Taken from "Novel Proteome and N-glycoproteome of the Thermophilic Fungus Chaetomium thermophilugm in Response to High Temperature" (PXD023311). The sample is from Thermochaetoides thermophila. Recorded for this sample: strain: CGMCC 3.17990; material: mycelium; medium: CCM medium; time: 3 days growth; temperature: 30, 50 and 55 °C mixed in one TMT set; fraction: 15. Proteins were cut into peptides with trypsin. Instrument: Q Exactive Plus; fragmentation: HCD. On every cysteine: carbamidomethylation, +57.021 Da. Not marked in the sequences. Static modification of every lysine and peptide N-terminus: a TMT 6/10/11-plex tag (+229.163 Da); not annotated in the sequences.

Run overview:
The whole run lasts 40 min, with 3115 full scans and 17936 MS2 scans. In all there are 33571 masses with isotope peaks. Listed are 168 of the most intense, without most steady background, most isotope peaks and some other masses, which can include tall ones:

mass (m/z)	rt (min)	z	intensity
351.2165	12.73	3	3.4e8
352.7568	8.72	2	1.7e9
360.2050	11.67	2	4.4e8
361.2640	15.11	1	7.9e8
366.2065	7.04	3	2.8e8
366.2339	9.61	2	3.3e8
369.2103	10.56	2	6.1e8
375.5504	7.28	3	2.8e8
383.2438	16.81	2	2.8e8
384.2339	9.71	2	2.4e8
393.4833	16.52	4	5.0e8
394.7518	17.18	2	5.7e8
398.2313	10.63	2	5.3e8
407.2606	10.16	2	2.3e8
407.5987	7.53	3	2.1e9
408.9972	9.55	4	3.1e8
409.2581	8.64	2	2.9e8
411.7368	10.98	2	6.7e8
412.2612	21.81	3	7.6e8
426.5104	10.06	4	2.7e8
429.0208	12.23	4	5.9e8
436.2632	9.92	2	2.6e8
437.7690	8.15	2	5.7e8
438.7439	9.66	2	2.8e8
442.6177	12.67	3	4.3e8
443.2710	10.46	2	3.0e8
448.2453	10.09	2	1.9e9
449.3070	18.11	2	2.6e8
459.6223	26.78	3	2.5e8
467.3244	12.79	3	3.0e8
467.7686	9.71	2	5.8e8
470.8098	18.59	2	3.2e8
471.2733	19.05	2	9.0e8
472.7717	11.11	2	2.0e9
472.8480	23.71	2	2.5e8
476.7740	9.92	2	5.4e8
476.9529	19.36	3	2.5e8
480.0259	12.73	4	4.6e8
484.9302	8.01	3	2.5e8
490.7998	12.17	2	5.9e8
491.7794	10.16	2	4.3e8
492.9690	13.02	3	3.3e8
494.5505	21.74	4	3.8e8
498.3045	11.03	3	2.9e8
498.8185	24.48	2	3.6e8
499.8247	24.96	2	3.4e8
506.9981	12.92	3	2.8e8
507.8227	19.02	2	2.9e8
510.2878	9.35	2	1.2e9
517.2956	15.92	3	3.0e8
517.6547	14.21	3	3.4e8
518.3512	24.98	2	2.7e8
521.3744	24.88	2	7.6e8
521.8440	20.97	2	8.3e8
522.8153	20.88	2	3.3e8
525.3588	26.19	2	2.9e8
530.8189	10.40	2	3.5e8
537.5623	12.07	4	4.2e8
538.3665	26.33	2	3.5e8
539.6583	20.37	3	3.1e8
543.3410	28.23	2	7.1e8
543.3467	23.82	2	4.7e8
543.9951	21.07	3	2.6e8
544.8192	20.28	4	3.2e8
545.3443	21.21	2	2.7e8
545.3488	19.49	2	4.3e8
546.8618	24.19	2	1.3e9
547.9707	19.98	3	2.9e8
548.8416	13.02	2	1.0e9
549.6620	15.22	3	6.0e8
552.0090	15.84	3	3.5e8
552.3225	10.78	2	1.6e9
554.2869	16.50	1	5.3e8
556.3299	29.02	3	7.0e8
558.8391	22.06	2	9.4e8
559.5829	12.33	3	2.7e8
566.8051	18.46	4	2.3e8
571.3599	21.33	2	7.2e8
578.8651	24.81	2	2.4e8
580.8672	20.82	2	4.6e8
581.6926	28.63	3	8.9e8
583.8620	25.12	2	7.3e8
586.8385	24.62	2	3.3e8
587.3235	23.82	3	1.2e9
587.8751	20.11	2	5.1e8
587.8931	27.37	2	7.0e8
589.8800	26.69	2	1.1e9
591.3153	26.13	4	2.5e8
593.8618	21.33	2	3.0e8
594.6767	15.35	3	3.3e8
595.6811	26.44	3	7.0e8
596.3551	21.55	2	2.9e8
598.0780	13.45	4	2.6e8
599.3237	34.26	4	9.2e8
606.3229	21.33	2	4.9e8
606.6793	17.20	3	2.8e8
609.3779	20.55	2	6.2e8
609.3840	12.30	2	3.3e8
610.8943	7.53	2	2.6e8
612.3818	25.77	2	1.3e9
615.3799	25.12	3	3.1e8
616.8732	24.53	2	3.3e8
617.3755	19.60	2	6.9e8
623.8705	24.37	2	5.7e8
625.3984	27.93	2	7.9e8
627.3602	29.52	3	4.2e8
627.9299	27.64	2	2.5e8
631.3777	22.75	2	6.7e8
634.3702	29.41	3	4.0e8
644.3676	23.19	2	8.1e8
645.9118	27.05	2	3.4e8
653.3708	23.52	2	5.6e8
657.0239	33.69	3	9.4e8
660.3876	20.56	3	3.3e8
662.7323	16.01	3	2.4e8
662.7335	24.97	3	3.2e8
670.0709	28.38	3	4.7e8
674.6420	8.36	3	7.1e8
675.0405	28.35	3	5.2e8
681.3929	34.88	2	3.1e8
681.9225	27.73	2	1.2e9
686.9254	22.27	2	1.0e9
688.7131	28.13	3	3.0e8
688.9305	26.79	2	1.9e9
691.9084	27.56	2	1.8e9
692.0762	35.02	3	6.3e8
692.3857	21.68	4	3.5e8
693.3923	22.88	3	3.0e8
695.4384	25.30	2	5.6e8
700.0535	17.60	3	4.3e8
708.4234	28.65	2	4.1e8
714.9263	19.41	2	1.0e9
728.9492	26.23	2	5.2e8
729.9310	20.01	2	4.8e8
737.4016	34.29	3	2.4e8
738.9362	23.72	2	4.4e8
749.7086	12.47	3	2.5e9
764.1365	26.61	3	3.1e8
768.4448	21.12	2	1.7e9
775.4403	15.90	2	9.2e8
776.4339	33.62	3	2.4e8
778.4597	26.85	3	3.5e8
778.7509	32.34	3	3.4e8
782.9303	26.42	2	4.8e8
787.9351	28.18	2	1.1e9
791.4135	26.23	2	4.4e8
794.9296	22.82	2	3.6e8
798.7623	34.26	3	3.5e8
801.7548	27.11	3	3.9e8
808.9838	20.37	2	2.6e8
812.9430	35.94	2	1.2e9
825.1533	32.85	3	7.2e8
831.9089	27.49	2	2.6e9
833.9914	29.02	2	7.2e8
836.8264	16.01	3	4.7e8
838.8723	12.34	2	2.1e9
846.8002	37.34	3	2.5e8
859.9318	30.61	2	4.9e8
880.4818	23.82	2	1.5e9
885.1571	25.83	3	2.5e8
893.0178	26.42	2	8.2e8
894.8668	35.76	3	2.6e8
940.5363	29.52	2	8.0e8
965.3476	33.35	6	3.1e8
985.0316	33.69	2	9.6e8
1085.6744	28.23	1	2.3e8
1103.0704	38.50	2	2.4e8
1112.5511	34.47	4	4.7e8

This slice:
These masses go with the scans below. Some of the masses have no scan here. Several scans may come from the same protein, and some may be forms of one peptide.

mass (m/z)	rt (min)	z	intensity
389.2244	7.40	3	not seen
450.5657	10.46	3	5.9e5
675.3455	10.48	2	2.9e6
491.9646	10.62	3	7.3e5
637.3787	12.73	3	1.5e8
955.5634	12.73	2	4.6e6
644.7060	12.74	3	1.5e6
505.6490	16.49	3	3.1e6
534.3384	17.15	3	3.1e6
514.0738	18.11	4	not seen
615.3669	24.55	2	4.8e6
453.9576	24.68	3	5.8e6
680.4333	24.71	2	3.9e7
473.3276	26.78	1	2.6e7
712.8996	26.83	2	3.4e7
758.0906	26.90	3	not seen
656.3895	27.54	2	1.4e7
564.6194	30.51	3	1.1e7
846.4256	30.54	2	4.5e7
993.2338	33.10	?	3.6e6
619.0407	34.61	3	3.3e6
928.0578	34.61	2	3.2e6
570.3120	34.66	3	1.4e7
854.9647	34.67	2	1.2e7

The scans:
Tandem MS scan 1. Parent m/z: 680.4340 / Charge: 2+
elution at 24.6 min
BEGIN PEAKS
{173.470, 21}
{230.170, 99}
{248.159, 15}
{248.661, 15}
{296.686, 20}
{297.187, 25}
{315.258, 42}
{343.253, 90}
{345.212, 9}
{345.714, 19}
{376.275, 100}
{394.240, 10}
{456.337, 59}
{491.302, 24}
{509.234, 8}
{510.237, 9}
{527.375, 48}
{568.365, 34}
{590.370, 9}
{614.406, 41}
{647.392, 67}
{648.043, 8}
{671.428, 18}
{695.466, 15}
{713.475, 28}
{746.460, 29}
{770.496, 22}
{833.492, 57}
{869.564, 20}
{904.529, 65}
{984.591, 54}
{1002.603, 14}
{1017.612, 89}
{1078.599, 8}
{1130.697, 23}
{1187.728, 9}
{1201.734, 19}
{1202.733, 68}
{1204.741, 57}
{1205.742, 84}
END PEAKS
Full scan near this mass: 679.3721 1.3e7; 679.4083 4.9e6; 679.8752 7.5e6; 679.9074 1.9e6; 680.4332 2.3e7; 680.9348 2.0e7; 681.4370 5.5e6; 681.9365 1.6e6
Fragment matches: y1 +K 376.28, y2 +D 491.30, y3 +V 590.37, y4 +G 647.39, y5 +V 746.46, y6 +S 833.49, y7 +A 904.53, y8 +L 1017.61, b1 +I 343.25, b2 +L 456.34, b3 +A 527.38, b4 +S 614.41, b5 +V 713.48, b6 +G 770.50, b7 +V 869.56, b8 +D 984.59, b5-H2O 695.47, a1 315.26, p-H2O²⁺ 671.43, intact tag 230.17
Peptide matches: {"ILASVGVDK": 0.99}

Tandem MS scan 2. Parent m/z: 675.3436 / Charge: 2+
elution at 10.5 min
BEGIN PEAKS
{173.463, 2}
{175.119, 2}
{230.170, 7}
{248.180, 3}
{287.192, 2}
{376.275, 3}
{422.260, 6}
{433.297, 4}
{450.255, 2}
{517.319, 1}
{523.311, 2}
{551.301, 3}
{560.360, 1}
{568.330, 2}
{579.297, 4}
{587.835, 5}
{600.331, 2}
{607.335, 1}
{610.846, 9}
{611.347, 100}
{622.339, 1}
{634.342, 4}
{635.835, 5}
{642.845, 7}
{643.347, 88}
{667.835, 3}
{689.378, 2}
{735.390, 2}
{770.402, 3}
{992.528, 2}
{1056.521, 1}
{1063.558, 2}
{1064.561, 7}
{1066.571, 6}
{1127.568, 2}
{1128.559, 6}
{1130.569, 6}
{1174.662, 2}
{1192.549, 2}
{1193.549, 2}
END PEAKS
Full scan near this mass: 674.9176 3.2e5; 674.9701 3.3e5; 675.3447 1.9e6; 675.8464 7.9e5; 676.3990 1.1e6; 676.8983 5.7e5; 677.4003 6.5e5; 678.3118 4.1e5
Fragment matches: y1 +K 376.28, y2 +M(ox) 523.31, b1 +G 287.19, b2 +Y 450.26, b3 +E 579.30, y3-CH4SO 560.36, y3-NH3 607.34, a2 422.26, a3 551.30, p-CH4SO²⁺ 643.35, intact tag 230.17
Peptide matches: {"GYEM(ox)TM(ox)K": 0.90}

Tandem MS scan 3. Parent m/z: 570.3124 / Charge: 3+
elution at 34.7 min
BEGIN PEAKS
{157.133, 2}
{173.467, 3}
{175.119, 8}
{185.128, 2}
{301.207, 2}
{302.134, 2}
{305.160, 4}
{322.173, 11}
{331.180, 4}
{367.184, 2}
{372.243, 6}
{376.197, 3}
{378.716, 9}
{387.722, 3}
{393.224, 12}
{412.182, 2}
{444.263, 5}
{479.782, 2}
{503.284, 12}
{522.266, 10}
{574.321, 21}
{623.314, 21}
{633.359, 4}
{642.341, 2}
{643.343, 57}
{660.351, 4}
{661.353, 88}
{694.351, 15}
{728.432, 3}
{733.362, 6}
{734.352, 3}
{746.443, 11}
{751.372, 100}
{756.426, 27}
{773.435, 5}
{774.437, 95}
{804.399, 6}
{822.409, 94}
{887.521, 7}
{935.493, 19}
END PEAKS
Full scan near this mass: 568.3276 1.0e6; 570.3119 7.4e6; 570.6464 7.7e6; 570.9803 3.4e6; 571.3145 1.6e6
Fragment matches: y1 +R 175.12, y3 +AF 393.22, y4 +E 522.27, y5 +T 623.31, y6 +A 694.35, y7 +G 751.37, y8 +A 822.41, y9 +I 935.49, b1 +A 301.21, b2 +A 372.24, b3 +M 503.28, b4 +A 574.32, b5 +S 661.35, b6 +L 774.44, b7 +I 887.52, y2-NH3 305.16, y7-H2O 733.36, y7-NH3 734.35, y7-H2O²⁺ 367.18, y8-H2O 804.40, b5-H2O 643.34, b6-H2O 756.43, a5 633.36, a6 746.44, internal IA-CO 157.13, internal IA 185.13, internal ATE 302.13
Peptide matches: {"AAMASLIAGATEAFR": 0.99}

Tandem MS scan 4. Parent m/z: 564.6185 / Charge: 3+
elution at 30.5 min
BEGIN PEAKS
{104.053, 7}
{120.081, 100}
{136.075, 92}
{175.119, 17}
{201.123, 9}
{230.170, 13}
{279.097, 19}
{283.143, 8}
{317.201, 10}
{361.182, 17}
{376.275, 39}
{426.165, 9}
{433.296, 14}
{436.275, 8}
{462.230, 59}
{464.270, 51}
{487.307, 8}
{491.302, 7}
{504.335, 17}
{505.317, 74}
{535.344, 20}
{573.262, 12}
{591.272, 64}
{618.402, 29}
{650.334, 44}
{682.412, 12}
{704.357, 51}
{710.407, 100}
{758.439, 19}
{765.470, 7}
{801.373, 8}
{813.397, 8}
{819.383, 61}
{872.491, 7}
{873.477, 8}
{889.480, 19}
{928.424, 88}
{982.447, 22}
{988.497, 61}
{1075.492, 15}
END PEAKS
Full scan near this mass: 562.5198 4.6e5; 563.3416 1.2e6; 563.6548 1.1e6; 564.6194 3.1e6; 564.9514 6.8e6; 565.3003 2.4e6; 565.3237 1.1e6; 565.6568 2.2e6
Fragment matches: y1 +R 175.12, y3 +GE 361.18, y4 +T 462.23, y5 +E 591.27, y6 +L 704.36, y7 +D 819.38, y8 +Y 982.45, b1 +S 317.20, b2 +F 464.27, b4 +VF 710.41, b5 +Y 873.48, b6 +D 988.50, y5-H2O 573.26, y7-H2O 801.37, a2 436.28, a3 535.34, a4 682.41, internal YD 279.10, internal FYD 426.17, immonium F 120.08, immonium Y 136.08, intact tag 230.17
Peptide matches: {"SFVFYDLETGER": 0.99}

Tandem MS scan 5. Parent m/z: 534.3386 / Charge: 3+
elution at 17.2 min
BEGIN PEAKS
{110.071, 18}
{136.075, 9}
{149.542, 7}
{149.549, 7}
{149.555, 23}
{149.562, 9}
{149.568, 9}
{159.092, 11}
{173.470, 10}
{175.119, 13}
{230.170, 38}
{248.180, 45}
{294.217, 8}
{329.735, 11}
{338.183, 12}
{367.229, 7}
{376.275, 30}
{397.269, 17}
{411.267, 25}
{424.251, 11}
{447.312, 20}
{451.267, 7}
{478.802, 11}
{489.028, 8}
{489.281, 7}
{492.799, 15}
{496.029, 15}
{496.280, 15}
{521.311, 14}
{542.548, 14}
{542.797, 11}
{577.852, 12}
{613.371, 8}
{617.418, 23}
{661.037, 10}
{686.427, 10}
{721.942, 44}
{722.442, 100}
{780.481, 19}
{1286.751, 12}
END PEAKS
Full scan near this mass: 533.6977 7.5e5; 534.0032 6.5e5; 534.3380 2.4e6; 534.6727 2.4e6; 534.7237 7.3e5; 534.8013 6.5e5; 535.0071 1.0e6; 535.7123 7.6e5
Fragment matches: y1 +K 376.28, y2 +A 447.31, y4 +GL 617.42, y5 +Y 780.48, b1²⁺ +K 294.22, b2²⁺ +A 329.74, b3²⁺ +Y 411.27, b4²⁺ +Y 492.80, b5²⁺ +G 521.31, b6²⁺ +L 577.85, b7²⁺ +A 613.37, immonium Y 136.08, intact tag 230.17
Peptide matches: {"KAYYGLAK": 0.99}

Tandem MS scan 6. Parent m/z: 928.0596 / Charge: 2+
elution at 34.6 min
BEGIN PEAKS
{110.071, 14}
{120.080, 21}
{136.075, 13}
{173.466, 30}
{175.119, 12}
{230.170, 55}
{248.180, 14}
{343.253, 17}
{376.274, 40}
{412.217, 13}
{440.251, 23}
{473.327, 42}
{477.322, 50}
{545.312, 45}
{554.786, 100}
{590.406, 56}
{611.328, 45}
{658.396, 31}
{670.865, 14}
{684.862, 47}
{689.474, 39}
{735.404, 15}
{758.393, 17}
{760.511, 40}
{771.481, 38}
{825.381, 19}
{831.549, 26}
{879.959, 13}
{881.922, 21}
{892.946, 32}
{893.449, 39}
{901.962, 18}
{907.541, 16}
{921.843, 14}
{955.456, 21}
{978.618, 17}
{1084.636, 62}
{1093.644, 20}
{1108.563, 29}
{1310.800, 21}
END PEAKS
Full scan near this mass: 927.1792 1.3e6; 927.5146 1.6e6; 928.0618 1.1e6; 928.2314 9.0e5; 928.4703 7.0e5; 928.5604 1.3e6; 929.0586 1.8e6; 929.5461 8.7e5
Fragment matches: y1 +R 175.12, y10 1084.64, y12 +II 1310.80, b1 +L 343.25, b3 +SD 545.31, b4 +I 658.40, b5 +I 771.48, intact tag 230.17
Peptide matches: {"LSDIIPTLTSLPSIR": 0.90}

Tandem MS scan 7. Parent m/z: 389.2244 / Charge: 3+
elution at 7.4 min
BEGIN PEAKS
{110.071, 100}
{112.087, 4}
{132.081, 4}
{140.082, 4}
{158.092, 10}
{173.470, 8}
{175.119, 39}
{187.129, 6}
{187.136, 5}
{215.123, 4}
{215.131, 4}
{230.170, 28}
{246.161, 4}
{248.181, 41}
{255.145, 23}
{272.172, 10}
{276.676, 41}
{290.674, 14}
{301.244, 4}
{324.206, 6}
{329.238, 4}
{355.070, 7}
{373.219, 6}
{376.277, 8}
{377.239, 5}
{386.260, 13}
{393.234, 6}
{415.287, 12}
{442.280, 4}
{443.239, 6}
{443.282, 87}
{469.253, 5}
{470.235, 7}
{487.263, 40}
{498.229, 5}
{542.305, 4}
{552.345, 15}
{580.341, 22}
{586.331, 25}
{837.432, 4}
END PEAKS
Fragment matches: y1 +R 175.12, y2 +P 272.17, y3 +T 373.22, y4 +N 487.26, y5 +V 586.33, y8 +GGH 837.43, b1 +V 329.24, b2 +G 386.26, b3 +G 443.28, b4 +H 580.34, b4²⁺ 290.67, y1-NH3 158.09, y2-NH3 255.15, y4-H2O 469.25, y4-NH3 470.24, a1 301.24, a3 415.29, a4 552.35, immonium H 110.07, immonium R-NH3 112.09, intact tag 230.17
Peptide matches: {"VGGHVNTPR": 0.99}

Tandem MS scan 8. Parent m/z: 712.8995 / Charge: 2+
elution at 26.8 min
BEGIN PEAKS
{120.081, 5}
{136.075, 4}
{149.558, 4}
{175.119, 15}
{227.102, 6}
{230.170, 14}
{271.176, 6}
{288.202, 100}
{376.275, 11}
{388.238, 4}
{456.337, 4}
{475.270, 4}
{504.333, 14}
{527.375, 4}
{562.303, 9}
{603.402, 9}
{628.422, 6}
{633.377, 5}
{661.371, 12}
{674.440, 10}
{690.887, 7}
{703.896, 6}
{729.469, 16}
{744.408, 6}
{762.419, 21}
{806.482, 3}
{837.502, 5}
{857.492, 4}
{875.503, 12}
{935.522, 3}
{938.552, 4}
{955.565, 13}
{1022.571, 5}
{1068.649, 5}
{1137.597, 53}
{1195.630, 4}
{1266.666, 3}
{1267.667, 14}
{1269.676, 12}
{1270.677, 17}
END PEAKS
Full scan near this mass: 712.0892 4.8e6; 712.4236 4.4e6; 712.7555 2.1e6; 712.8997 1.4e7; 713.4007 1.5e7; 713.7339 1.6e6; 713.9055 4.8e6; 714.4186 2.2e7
Fragment matches: y1 +R 175.12, y2 +L 288.20, b2 +GT 388.24, b3 +S 475.27, b4 +S 562.30, b5 +V 661.37, b6 +T 762.42, b7 +I 875.50, b8 +F 1022.57, b9 +D 1137.60, y2-NH3 271.18, b6-H2O 744.41, b7-H2O 857.49, a5 633.38, p-H2O²⁺ 703.90, immonium F 120.08, intact tag 230.17
Peptide matches: {"GTSSVTIFDLR": 0.99}
Further peaks fit a co-eluting peptide: LIATTPELQTYAVQK, 3+, precursor 712.09. Ions: y1 376.28, b2 456.34, y2 504.33, b3 527.38, y3 603.40, b4 628.42, y4 674.44, b5 729.47, y5 837.50, y6 938.55, b7 955.57, b8 1068.65

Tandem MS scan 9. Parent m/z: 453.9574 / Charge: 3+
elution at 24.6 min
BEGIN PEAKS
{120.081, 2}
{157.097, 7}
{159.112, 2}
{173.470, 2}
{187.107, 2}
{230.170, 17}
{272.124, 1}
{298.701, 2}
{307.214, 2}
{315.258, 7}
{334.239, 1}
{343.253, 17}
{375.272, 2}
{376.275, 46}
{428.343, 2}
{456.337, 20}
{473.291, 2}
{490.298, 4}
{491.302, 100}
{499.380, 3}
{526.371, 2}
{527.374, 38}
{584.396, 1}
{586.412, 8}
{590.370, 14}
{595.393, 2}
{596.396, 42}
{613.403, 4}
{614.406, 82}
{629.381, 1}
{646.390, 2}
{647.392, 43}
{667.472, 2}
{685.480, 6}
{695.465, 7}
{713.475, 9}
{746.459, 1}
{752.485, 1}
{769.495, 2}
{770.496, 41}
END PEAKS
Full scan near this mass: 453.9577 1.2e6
Same neutral mass as scan 1, at another charge and at about the same time. Recurring here: scan 1's b4, b5, b6, y1, y2, y3, y4 and y5.
Fragment matches: y1 +K 376.28, y2 +D 491.30, y3 +V 590.37, y4 +G 647.39, y5 +V 746.46, b1 +I 343.25, b2 +L 456.34, b3 +A 527.37, b4 +S 614.41, b5 +V 713.48, b6 +G 770.50, y2-H2O 473.29, y4-H2O 629.38, b4-H2O 596.40, b5-H2O 695.47, b6-H2O 752.49, a1 315.26, a2 428.34, a3 499.38, a4 586.41, a5 685.48, internal VG 157.10, internal SV-CO 159.11, internal SV 187.11, internal GVD 272.12, intact tag 230.17
Peptide matches: {"ILASVGVDK": 0.99}

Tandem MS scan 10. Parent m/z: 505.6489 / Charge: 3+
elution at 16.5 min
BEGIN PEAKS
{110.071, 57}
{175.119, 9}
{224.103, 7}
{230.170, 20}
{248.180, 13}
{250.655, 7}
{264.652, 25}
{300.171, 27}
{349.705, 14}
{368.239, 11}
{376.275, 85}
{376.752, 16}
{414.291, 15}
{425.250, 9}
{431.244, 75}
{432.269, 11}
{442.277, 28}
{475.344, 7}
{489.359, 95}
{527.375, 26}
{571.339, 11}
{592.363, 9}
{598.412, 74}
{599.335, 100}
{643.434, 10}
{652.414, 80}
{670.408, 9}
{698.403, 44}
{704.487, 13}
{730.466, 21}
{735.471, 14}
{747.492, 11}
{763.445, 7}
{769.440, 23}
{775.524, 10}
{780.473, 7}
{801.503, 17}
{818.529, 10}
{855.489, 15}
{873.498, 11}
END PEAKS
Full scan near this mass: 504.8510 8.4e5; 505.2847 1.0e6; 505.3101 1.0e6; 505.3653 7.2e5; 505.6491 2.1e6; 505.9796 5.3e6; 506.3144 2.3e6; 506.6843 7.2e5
Fragment matches: y1 +R 175.12, y4 +PVA 442.28, y6 +PI 652.41, y7 +Q 780.47, b2 +AL 414.29, b3 +I 527.38, b4 +A 598.41, b5 +H 735.47, b5²⁺ 368.24, b6²⁺ +Q 432.27, y4-NH3 425.25, y7-NH3 763.45, immonium H 110.07, intact tag 230.17
Peptide matches: {"ALIAHQPIPVAR": 0.99}

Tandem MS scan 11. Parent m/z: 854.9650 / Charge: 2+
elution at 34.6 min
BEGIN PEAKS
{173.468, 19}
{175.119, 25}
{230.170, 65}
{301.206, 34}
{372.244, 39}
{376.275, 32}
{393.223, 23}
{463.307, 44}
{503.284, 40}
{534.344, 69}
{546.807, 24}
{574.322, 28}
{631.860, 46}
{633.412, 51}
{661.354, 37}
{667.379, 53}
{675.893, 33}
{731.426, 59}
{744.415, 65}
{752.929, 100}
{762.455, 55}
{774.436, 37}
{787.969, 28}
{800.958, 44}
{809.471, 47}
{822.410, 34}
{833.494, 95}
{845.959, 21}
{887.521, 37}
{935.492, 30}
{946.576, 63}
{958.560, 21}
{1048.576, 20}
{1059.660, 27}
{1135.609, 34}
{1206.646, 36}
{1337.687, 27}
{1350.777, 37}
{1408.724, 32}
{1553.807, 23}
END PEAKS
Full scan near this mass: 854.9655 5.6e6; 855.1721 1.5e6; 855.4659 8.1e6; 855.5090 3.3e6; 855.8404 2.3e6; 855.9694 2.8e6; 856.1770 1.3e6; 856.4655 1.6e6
The same neutral mass as scan 3, in a different charge state and at about the same time. The peaks in common include that scan's b4, b5, b6, b7, y1, y3, y8 and y9.
Fragment matches: y1 +R 175.12, y3 +AF 393.22, y8 822.41, y9 +I 935.49, y10 +L 1048.58, y11 +S 1135.61, y12 +A 1206.65, y13 +M 1337.69, y14 +A 1408.72, b1 +A 301.21, b2 +A 372.24, b3 +M 503.28, b4 +A 574.32, b5 +S 661.35, b6 +L 774.44, b7 +I 887.52, b8 +A 958.56, p-H2O²⁺ 845.96, intact tag 230.17
Peptide matches: {"AAMASLIAGATEAFR": 0.99}

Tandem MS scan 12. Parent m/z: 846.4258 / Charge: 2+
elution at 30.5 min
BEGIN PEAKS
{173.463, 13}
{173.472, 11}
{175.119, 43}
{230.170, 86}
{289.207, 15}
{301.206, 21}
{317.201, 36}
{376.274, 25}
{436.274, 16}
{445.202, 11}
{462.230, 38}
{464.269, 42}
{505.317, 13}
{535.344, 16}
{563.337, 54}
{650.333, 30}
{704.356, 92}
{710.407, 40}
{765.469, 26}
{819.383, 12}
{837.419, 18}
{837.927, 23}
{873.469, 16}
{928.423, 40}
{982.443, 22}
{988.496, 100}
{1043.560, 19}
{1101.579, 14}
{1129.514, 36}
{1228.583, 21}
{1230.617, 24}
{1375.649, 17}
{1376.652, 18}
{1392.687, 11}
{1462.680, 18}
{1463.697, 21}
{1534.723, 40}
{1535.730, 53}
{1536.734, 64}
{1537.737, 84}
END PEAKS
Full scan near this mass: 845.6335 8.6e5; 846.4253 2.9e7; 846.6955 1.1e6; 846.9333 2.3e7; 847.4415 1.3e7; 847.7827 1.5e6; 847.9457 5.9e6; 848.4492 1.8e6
The same neutral mass as scan 4, at another charge and at about the same time. The peaks in common include that scan's b4, b5, b6, y1, y4, y6, y7 and y8.
Fragment matches: y1 +R 175.12, y4 +TGE 462.23, y6 +LE 704.36, y7 +D 819.38, y8 +Y 982.44, y9 +F 1129.51, y10 +V 1228.58, y11 +F 1375.65, b1 +S 317.20, b2 +F 464.27, b3 +V 563.34, b4 +F 710.41, b5 +Y 873.47, b6 +D 988.50, b7 +L 1101.58, b8 +E 1230.62, y4-NH3 445.20, a1 289.21, a2 436.27, a3 535.34, p-H2O²⁺ 837.42, intact tag 230.17, p-H2O²⁺ iso1 837.93, y11 iso1 1376.65
Peptide matches: {"SFVFYDLETGER": 0.99}

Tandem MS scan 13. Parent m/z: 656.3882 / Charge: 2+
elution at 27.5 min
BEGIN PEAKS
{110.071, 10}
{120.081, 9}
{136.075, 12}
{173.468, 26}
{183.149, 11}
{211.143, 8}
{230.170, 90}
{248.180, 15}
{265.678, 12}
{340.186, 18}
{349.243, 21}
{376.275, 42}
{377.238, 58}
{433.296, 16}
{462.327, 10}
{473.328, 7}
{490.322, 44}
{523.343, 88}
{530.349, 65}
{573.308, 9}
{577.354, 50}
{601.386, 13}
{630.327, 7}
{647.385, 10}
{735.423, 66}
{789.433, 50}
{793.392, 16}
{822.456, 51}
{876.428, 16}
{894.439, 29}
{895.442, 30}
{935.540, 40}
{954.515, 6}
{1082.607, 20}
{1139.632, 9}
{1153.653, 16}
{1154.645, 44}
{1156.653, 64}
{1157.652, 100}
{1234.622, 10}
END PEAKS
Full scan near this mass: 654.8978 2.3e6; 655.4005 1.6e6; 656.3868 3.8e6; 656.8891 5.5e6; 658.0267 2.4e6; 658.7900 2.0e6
Fragment matches: y1 +K 376.28, y2 +F 523.34, y4 +PD 735.42, y5 +S 822.46, y6 +L 935.54, b1 +F 377.24, b2 +L 490.32, b3 +S 577.35, b5 +PD 789.43, a1 349.24, a2 462.33, p-H2O²⁺ 647.39, immonium F 120.08, intact tag 230.17
Peptide matches: {"FLSPDFK": 0.70}

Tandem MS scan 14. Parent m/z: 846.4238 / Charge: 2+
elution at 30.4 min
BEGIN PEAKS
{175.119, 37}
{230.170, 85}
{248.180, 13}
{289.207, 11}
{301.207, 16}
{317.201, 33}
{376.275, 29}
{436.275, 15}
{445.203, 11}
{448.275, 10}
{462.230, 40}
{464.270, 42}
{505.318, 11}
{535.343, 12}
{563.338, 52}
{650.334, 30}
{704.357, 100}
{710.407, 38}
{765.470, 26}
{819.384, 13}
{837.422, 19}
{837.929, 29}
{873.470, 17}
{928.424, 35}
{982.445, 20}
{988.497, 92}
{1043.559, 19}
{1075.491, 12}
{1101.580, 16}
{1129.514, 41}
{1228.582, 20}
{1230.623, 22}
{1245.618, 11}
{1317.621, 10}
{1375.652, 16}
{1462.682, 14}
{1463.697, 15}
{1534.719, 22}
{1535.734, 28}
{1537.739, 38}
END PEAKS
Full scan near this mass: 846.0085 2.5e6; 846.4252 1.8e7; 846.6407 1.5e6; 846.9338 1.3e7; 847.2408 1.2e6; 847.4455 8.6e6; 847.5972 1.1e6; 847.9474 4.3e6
Same neutral mass as scan 4, at another charge and at about the same time. Recurring here: scan 4's b4, b5, b6, y1, y4, y6, y7 and y8.
Fragment matches: y1 +R 175.12, y4 +TGE 462.23, y6 +LE 704.36, y7 +D 819.38, y8 +Y 982.45, y9 +F 1129.51, y10 +V 1228.58, y11 +F 1375.65, b1 +S 317.20, b2 +F 464.27, b3 +V 563.34, b4 +F 710.41, b5 +Y 873.47, b6 +D 988.50, b7 +L 1101.58, b8 +E 1230.62, y4-NH3 445.20, a1 289.21, a2 436.28, a3 535.34, p-H2O²⁺ 837.42, intact tag 230.17, p-H2O²⁺ iso1 837.93
Peptide matches: {"SFVFYDLETGER": 0.99}

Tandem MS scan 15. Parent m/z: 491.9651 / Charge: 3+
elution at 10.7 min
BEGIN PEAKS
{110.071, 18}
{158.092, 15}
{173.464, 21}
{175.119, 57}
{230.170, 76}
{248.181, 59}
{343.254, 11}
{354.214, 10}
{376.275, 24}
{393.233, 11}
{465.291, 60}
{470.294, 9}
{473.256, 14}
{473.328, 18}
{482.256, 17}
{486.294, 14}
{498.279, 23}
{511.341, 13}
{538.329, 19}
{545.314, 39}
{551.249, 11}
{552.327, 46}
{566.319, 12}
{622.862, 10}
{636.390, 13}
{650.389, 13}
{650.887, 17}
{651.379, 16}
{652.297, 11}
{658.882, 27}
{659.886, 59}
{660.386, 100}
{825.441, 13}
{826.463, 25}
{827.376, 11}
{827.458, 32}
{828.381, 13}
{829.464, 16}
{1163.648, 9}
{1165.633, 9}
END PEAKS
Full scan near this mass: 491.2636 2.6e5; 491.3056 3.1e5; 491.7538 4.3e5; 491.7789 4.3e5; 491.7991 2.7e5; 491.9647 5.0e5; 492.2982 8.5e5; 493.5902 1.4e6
Fragment matches: y1 +R 175.12, y6²⁺ 465.29, y8²⁺ +SD 566.32, b1 +L 343.25, b3 +SD 545.31, b6²⁺ +SNK 552.33, b8²⁺ +PV 650.39, y1-NH3 158.09, y3-NH3 354.21, p-NH3³⁺ 486.29, intact tag 230.17, b8²⁺ iso1 650.89
Peptide matches: {"LSDSNKPVR": 0.95}

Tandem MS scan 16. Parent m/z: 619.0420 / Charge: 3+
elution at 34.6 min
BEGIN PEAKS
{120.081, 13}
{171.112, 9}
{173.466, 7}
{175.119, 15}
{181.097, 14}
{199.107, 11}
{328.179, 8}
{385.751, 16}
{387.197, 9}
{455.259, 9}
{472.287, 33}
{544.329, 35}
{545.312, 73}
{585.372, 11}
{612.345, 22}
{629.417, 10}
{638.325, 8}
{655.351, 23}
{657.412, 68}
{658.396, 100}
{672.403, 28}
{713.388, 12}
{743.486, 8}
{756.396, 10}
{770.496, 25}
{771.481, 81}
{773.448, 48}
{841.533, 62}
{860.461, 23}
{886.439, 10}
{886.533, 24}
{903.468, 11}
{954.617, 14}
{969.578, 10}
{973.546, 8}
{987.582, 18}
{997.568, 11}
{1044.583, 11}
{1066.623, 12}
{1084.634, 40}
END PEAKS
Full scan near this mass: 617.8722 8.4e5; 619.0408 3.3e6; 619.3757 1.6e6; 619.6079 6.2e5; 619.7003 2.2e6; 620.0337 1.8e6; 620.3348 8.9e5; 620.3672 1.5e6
Same neutral mass as scan 6, in a different charge state and at about the same time. The peaks in common include scan 6's b3, b4, b5, y1 and y10.
Fragment matches: y1 +R 175.12, y4 +PSI 472.29, y5 +L 585.37, y6 +S 672.40, y7 +T 773.45, y8 +L 886.53, y9 +T 987.58, y10 +P 1084.63, b3 +LSD 545.31, b4 +I 658.40, b5 +I 771.48, b7 +PT 969.58, y4-NH3 455.26, y10-H2O 1066.62, a5 743.49, internal PT-CO 171.11, internal PT-H2O 181.10, internal PT 199.11
Peptide matches: {"LSDIIPTLTSLPSIR": 0.99}

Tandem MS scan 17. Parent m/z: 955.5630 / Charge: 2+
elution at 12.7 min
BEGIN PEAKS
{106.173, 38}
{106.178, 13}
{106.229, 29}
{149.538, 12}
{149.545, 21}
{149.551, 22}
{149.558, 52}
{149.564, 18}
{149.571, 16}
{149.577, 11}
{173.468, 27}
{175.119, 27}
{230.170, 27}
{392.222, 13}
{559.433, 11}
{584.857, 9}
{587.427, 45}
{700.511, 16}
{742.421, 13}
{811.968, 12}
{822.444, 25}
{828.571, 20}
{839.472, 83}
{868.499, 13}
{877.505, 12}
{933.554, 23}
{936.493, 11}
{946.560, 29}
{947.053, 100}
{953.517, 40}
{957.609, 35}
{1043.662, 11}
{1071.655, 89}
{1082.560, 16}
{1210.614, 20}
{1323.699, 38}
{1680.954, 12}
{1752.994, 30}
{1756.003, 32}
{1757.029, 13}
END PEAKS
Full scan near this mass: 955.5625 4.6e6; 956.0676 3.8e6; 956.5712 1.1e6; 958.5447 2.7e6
Fragment matches: y1 +R 175.12, y7 742.42, y8 +P 839.47, y9 +N 953.52, y10 +E 1082.56, y11 +Q 1210.61, y12 +L 1323.70, b1 +K 587.43, b2 +L 700.51, b3 +Q 828.57, b4 +E 957.61, b5 +N 1071.66, b6²⁺ +P 584.86, b11²⁺ 811.97, y8-NH3 822.44, y9-NH3 936.49, a1 559.43, a5 1043.66, p-H2O²⁺ 946.56, p-NH3²⁺ 947.05, intact tag 230.17
Peptide matches: {"KLQENPPTAGQIR": 0.99}

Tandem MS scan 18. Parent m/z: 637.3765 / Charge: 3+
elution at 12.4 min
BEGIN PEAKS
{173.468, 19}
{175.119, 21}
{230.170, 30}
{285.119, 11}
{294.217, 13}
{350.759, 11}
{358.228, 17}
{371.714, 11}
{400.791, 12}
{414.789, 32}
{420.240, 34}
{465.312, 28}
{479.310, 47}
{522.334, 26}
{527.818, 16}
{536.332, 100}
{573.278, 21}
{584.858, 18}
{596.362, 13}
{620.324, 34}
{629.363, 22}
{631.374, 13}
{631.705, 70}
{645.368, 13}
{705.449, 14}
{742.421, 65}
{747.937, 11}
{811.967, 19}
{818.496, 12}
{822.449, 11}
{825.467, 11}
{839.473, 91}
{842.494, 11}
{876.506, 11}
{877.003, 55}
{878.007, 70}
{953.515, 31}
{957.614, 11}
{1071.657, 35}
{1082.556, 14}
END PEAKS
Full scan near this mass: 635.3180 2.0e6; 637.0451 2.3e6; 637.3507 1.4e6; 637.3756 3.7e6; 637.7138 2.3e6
The same neutral mass as scan 17, at another charge and at about the same time. Recurring here: scan 17's b5, b6²⁺, b11²⁺, y1, y7, y8, y9 and y10.
Fragment matches: y1 +R 175.12, y6 645.37, y7 +P 742.42, y7²⁺ 371.71, y8 +P 839.47, y8²⁺ 420.24, y9 +N 953.52, y10 +E 1082.56, b1²⁺ +K 294.22, b2²⁺ +L 350.76, b3²⁺ +Q 414.79, b4 +E 957.61, b4²⁺ 479.31, b5 +N 1071.66, b5²⁺ 536.33, b6²⁺ +P 584.86, b10²⁺ 747.94, b11²⁺ +Q 811.97, y8-NH3 822.45, b5-NH3²⁺ 527.82, p-H2O³⁺ 631.37, p-NH3³⁺ 631.71, intact tag 230.17
Peptide matches: {"KLQENPPTAGQIR": 0.99}

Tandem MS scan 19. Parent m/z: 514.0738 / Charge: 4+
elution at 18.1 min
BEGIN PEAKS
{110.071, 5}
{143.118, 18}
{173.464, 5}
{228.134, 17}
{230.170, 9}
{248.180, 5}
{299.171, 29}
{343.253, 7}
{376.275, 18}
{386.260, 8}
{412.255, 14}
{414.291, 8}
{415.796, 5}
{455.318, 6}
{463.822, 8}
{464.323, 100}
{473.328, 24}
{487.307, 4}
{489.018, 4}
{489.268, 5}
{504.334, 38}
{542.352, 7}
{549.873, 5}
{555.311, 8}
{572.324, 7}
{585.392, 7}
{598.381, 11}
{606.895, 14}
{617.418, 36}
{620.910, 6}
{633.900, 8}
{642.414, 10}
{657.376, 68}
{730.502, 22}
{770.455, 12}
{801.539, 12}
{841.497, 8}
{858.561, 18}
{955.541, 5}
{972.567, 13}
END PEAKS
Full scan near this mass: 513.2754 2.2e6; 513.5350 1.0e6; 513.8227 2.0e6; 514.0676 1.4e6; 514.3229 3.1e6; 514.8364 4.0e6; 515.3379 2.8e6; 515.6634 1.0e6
Fragment matches: y1 +K 376.28, y5 730.50, y6 +A 801.54, y11²⁺ 606.90, y12²⁺ +A 642.41, b2 +AL 414.29, b5 +LQD 770.46, b6 +A 841.50, y11-NH3²⁺ 598.38, y12-NH3²⁺ 633.90, internal AVG 228.13, internal AAVG 299.17, intact tag 230.17
Peptide matches: {"ALLQDAAAVGIAALGIK": 0.85}

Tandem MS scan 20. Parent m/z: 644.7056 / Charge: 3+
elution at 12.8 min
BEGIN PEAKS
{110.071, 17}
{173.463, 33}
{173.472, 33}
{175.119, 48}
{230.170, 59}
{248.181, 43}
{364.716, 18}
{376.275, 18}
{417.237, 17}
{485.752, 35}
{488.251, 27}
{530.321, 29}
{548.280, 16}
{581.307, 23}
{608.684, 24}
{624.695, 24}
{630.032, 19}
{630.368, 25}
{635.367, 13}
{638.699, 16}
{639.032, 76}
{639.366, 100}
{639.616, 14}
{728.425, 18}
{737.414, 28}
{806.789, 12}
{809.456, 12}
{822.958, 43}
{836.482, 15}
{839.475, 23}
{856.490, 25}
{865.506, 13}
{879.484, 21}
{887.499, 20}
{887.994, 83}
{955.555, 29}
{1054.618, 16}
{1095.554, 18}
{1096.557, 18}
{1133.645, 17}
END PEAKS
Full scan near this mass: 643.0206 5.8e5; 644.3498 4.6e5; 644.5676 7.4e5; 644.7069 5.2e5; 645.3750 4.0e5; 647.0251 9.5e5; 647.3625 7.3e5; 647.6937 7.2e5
Fragment matches: y1 +R 175.12, b15²⁺ 879.48, p-H2O³⁺ 638.70, p-NH3³⁺ 639.03, intact tag 230.17, p-NH3³⁺ iso1 639.37
Peptide matches: {"ASSRIATMAGEIALRR": 0.20, "KLQENPPTAGQIR with a sodium ion in place of a proton (+21.982 Da); the site is not settled": 0.15}

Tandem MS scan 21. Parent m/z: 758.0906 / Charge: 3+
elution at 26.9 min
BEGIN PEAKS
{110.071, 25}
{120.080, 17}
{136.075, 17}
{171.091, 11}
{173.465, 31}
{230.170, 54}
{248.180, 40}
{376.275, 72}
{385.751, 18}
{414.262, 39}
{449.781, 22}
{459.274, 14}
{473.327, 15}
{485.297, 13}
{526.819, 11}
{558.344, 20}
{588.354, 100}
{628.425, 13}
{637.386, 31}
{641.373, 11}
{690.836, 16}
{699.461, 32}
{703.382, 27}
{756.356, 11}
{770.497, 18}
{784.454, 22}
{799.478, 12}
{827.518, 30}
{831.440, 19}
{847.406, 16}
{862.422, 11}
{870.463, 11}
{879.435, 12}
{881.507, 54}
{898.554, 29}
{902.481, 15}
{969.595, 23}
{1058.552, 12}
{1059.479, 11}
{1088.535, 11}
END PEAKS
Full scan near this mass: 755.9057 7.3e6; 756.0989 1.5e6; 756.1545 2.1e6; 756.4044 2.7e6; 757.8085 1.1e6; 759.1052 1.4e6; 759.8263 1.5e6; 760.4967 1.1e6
Fragment matches: y1 +K 376.28, y3 +PD 588.35, y4 +D 703.38, y5 +Q 831.44, y6 +A 902.48, y8 +DA 1088.54, b4 628.43, b5 +A 699.46, b6 +A 770.50, b7 +G 827.52, b8 +A 898.55, b9 +A 969.60, intact tag 230.17
Peptide matches: {"ILTAAAGAATLDAAQDPDK selected as M+1": 0.99}

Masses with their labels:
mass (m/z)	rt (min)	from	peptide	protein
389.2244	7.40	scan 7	VGGHVNTPR	BAG domain-containing protein (G0SH62)
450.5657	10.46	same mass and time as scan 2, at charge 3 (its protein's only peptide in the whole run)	GYEM(ox)TM(ox)K	Metalloprotease MEP1-like protein (G0SEK4) (rests on one peptide)
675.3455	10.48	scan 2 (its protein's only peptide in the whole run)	GYEM(ox)TM(ox)K	Metalloprotease MEP1-like protein (G0SEK4) (rests on one peptide)
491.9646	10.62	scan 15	LSDSNKPVR	BAG domain-containing protein (G0SH62)
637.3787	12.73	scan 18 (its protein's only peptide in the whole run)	KLQENPPTAGQIR	NADH dehydrogenase [ubiquinone] iron-sulfur protein 5 (G0SG48) (rests on one peptide)
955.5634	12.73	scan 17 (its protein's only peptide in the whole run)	KLQENPPTAGQIR	NADH dehydrogenase [ubiquinone] iron-sulfur protein 5 (G0SG48) (rests on one peptide)
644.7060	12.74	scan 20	ASSRIATMAGEIALRR (only a guess)	-
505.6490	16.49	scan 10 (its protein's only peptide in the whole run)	ALIAHQPIPVAR	Ribosome maturation protein SDO1 (G0S6J6) (rests on one peptide)
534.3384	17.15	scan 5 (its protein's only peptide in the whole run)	KAYYGLAK	DnaJ homolog 1, mitochondrial (G0S3Q7) (rests on one peptide)
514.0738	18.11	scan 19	ALLQDAAAVGIAALGIK	DUF3824 domain-containing protein (G0S0G7)
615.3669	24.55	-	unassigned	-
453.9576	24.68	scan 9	ILASVGVDK	Pre-mRNA-processing factor 19 (G0SFY0)
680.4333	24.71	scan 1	ILASVGVDK	Pre-mRNA-processing factor 19 (G0SFY0)
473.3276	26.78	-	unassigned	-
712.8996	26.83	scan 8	GTSSVTIFDLR	Pre-mRNA-processing factor 19 (G0SFY0)
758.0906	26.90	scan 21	ILTAAAGAATLDAAQDPDK selected as M+1	DUF3824 domain-containing protein (G0S0G7)
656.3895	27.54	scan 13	FLSPDFK (uncertain)	Uncharacterized protein (G0S9J7), if the peptide is right
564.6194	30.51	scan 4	SFVFYDLETGER	Pre-mRNA-processing factor 19 (G0SFY0)
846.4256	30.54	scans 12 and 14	SFVFYDLETGER	Pre-mRNA-processing factor 19 (G0SFY0)
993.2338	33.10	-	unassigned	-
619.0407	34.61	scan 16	LSDIIPTLTSLPSIR	Uncharacterized protein (G0S9J7)
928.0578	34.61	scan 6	LSDIIPTLTSLPSIR	Uncharacterized protein (G0S9J7)
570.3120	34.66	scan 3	AAMASLIAGATEAFR	DUF3824 domain-containing protein (G0S0G7)
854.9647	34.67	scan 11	AAMASLIAGATEAFR	DUF3824 domain-containing protein (G0S0G7)

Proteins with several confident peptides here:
- Scans 1, 4, 8, 9, 12 and 14: 3 peptides of Pre-mRNA-processing factor 19 (CTHT_0072540, G0SFY0, Chaetomium thermophilum). These scans cover residues 294-314 and 383-393 of its 480 residues.
- Scans 3, 11, 19 and 21: 3 peptides of DUF3824 domain-containing protein (CTHT_0009960, G0S0G7, Chaetomium thermophilum). These scans cover residues 301-315, 331-349 and 629-645 of its 750 residues.
- Scans 7 and 15: 2 peptides of BAG domain-containing protein (CTHT_0068850, G0SH62, Chaetomium thermophilum). These scans cover residues 141-149 and 189-197 of its 360 residues.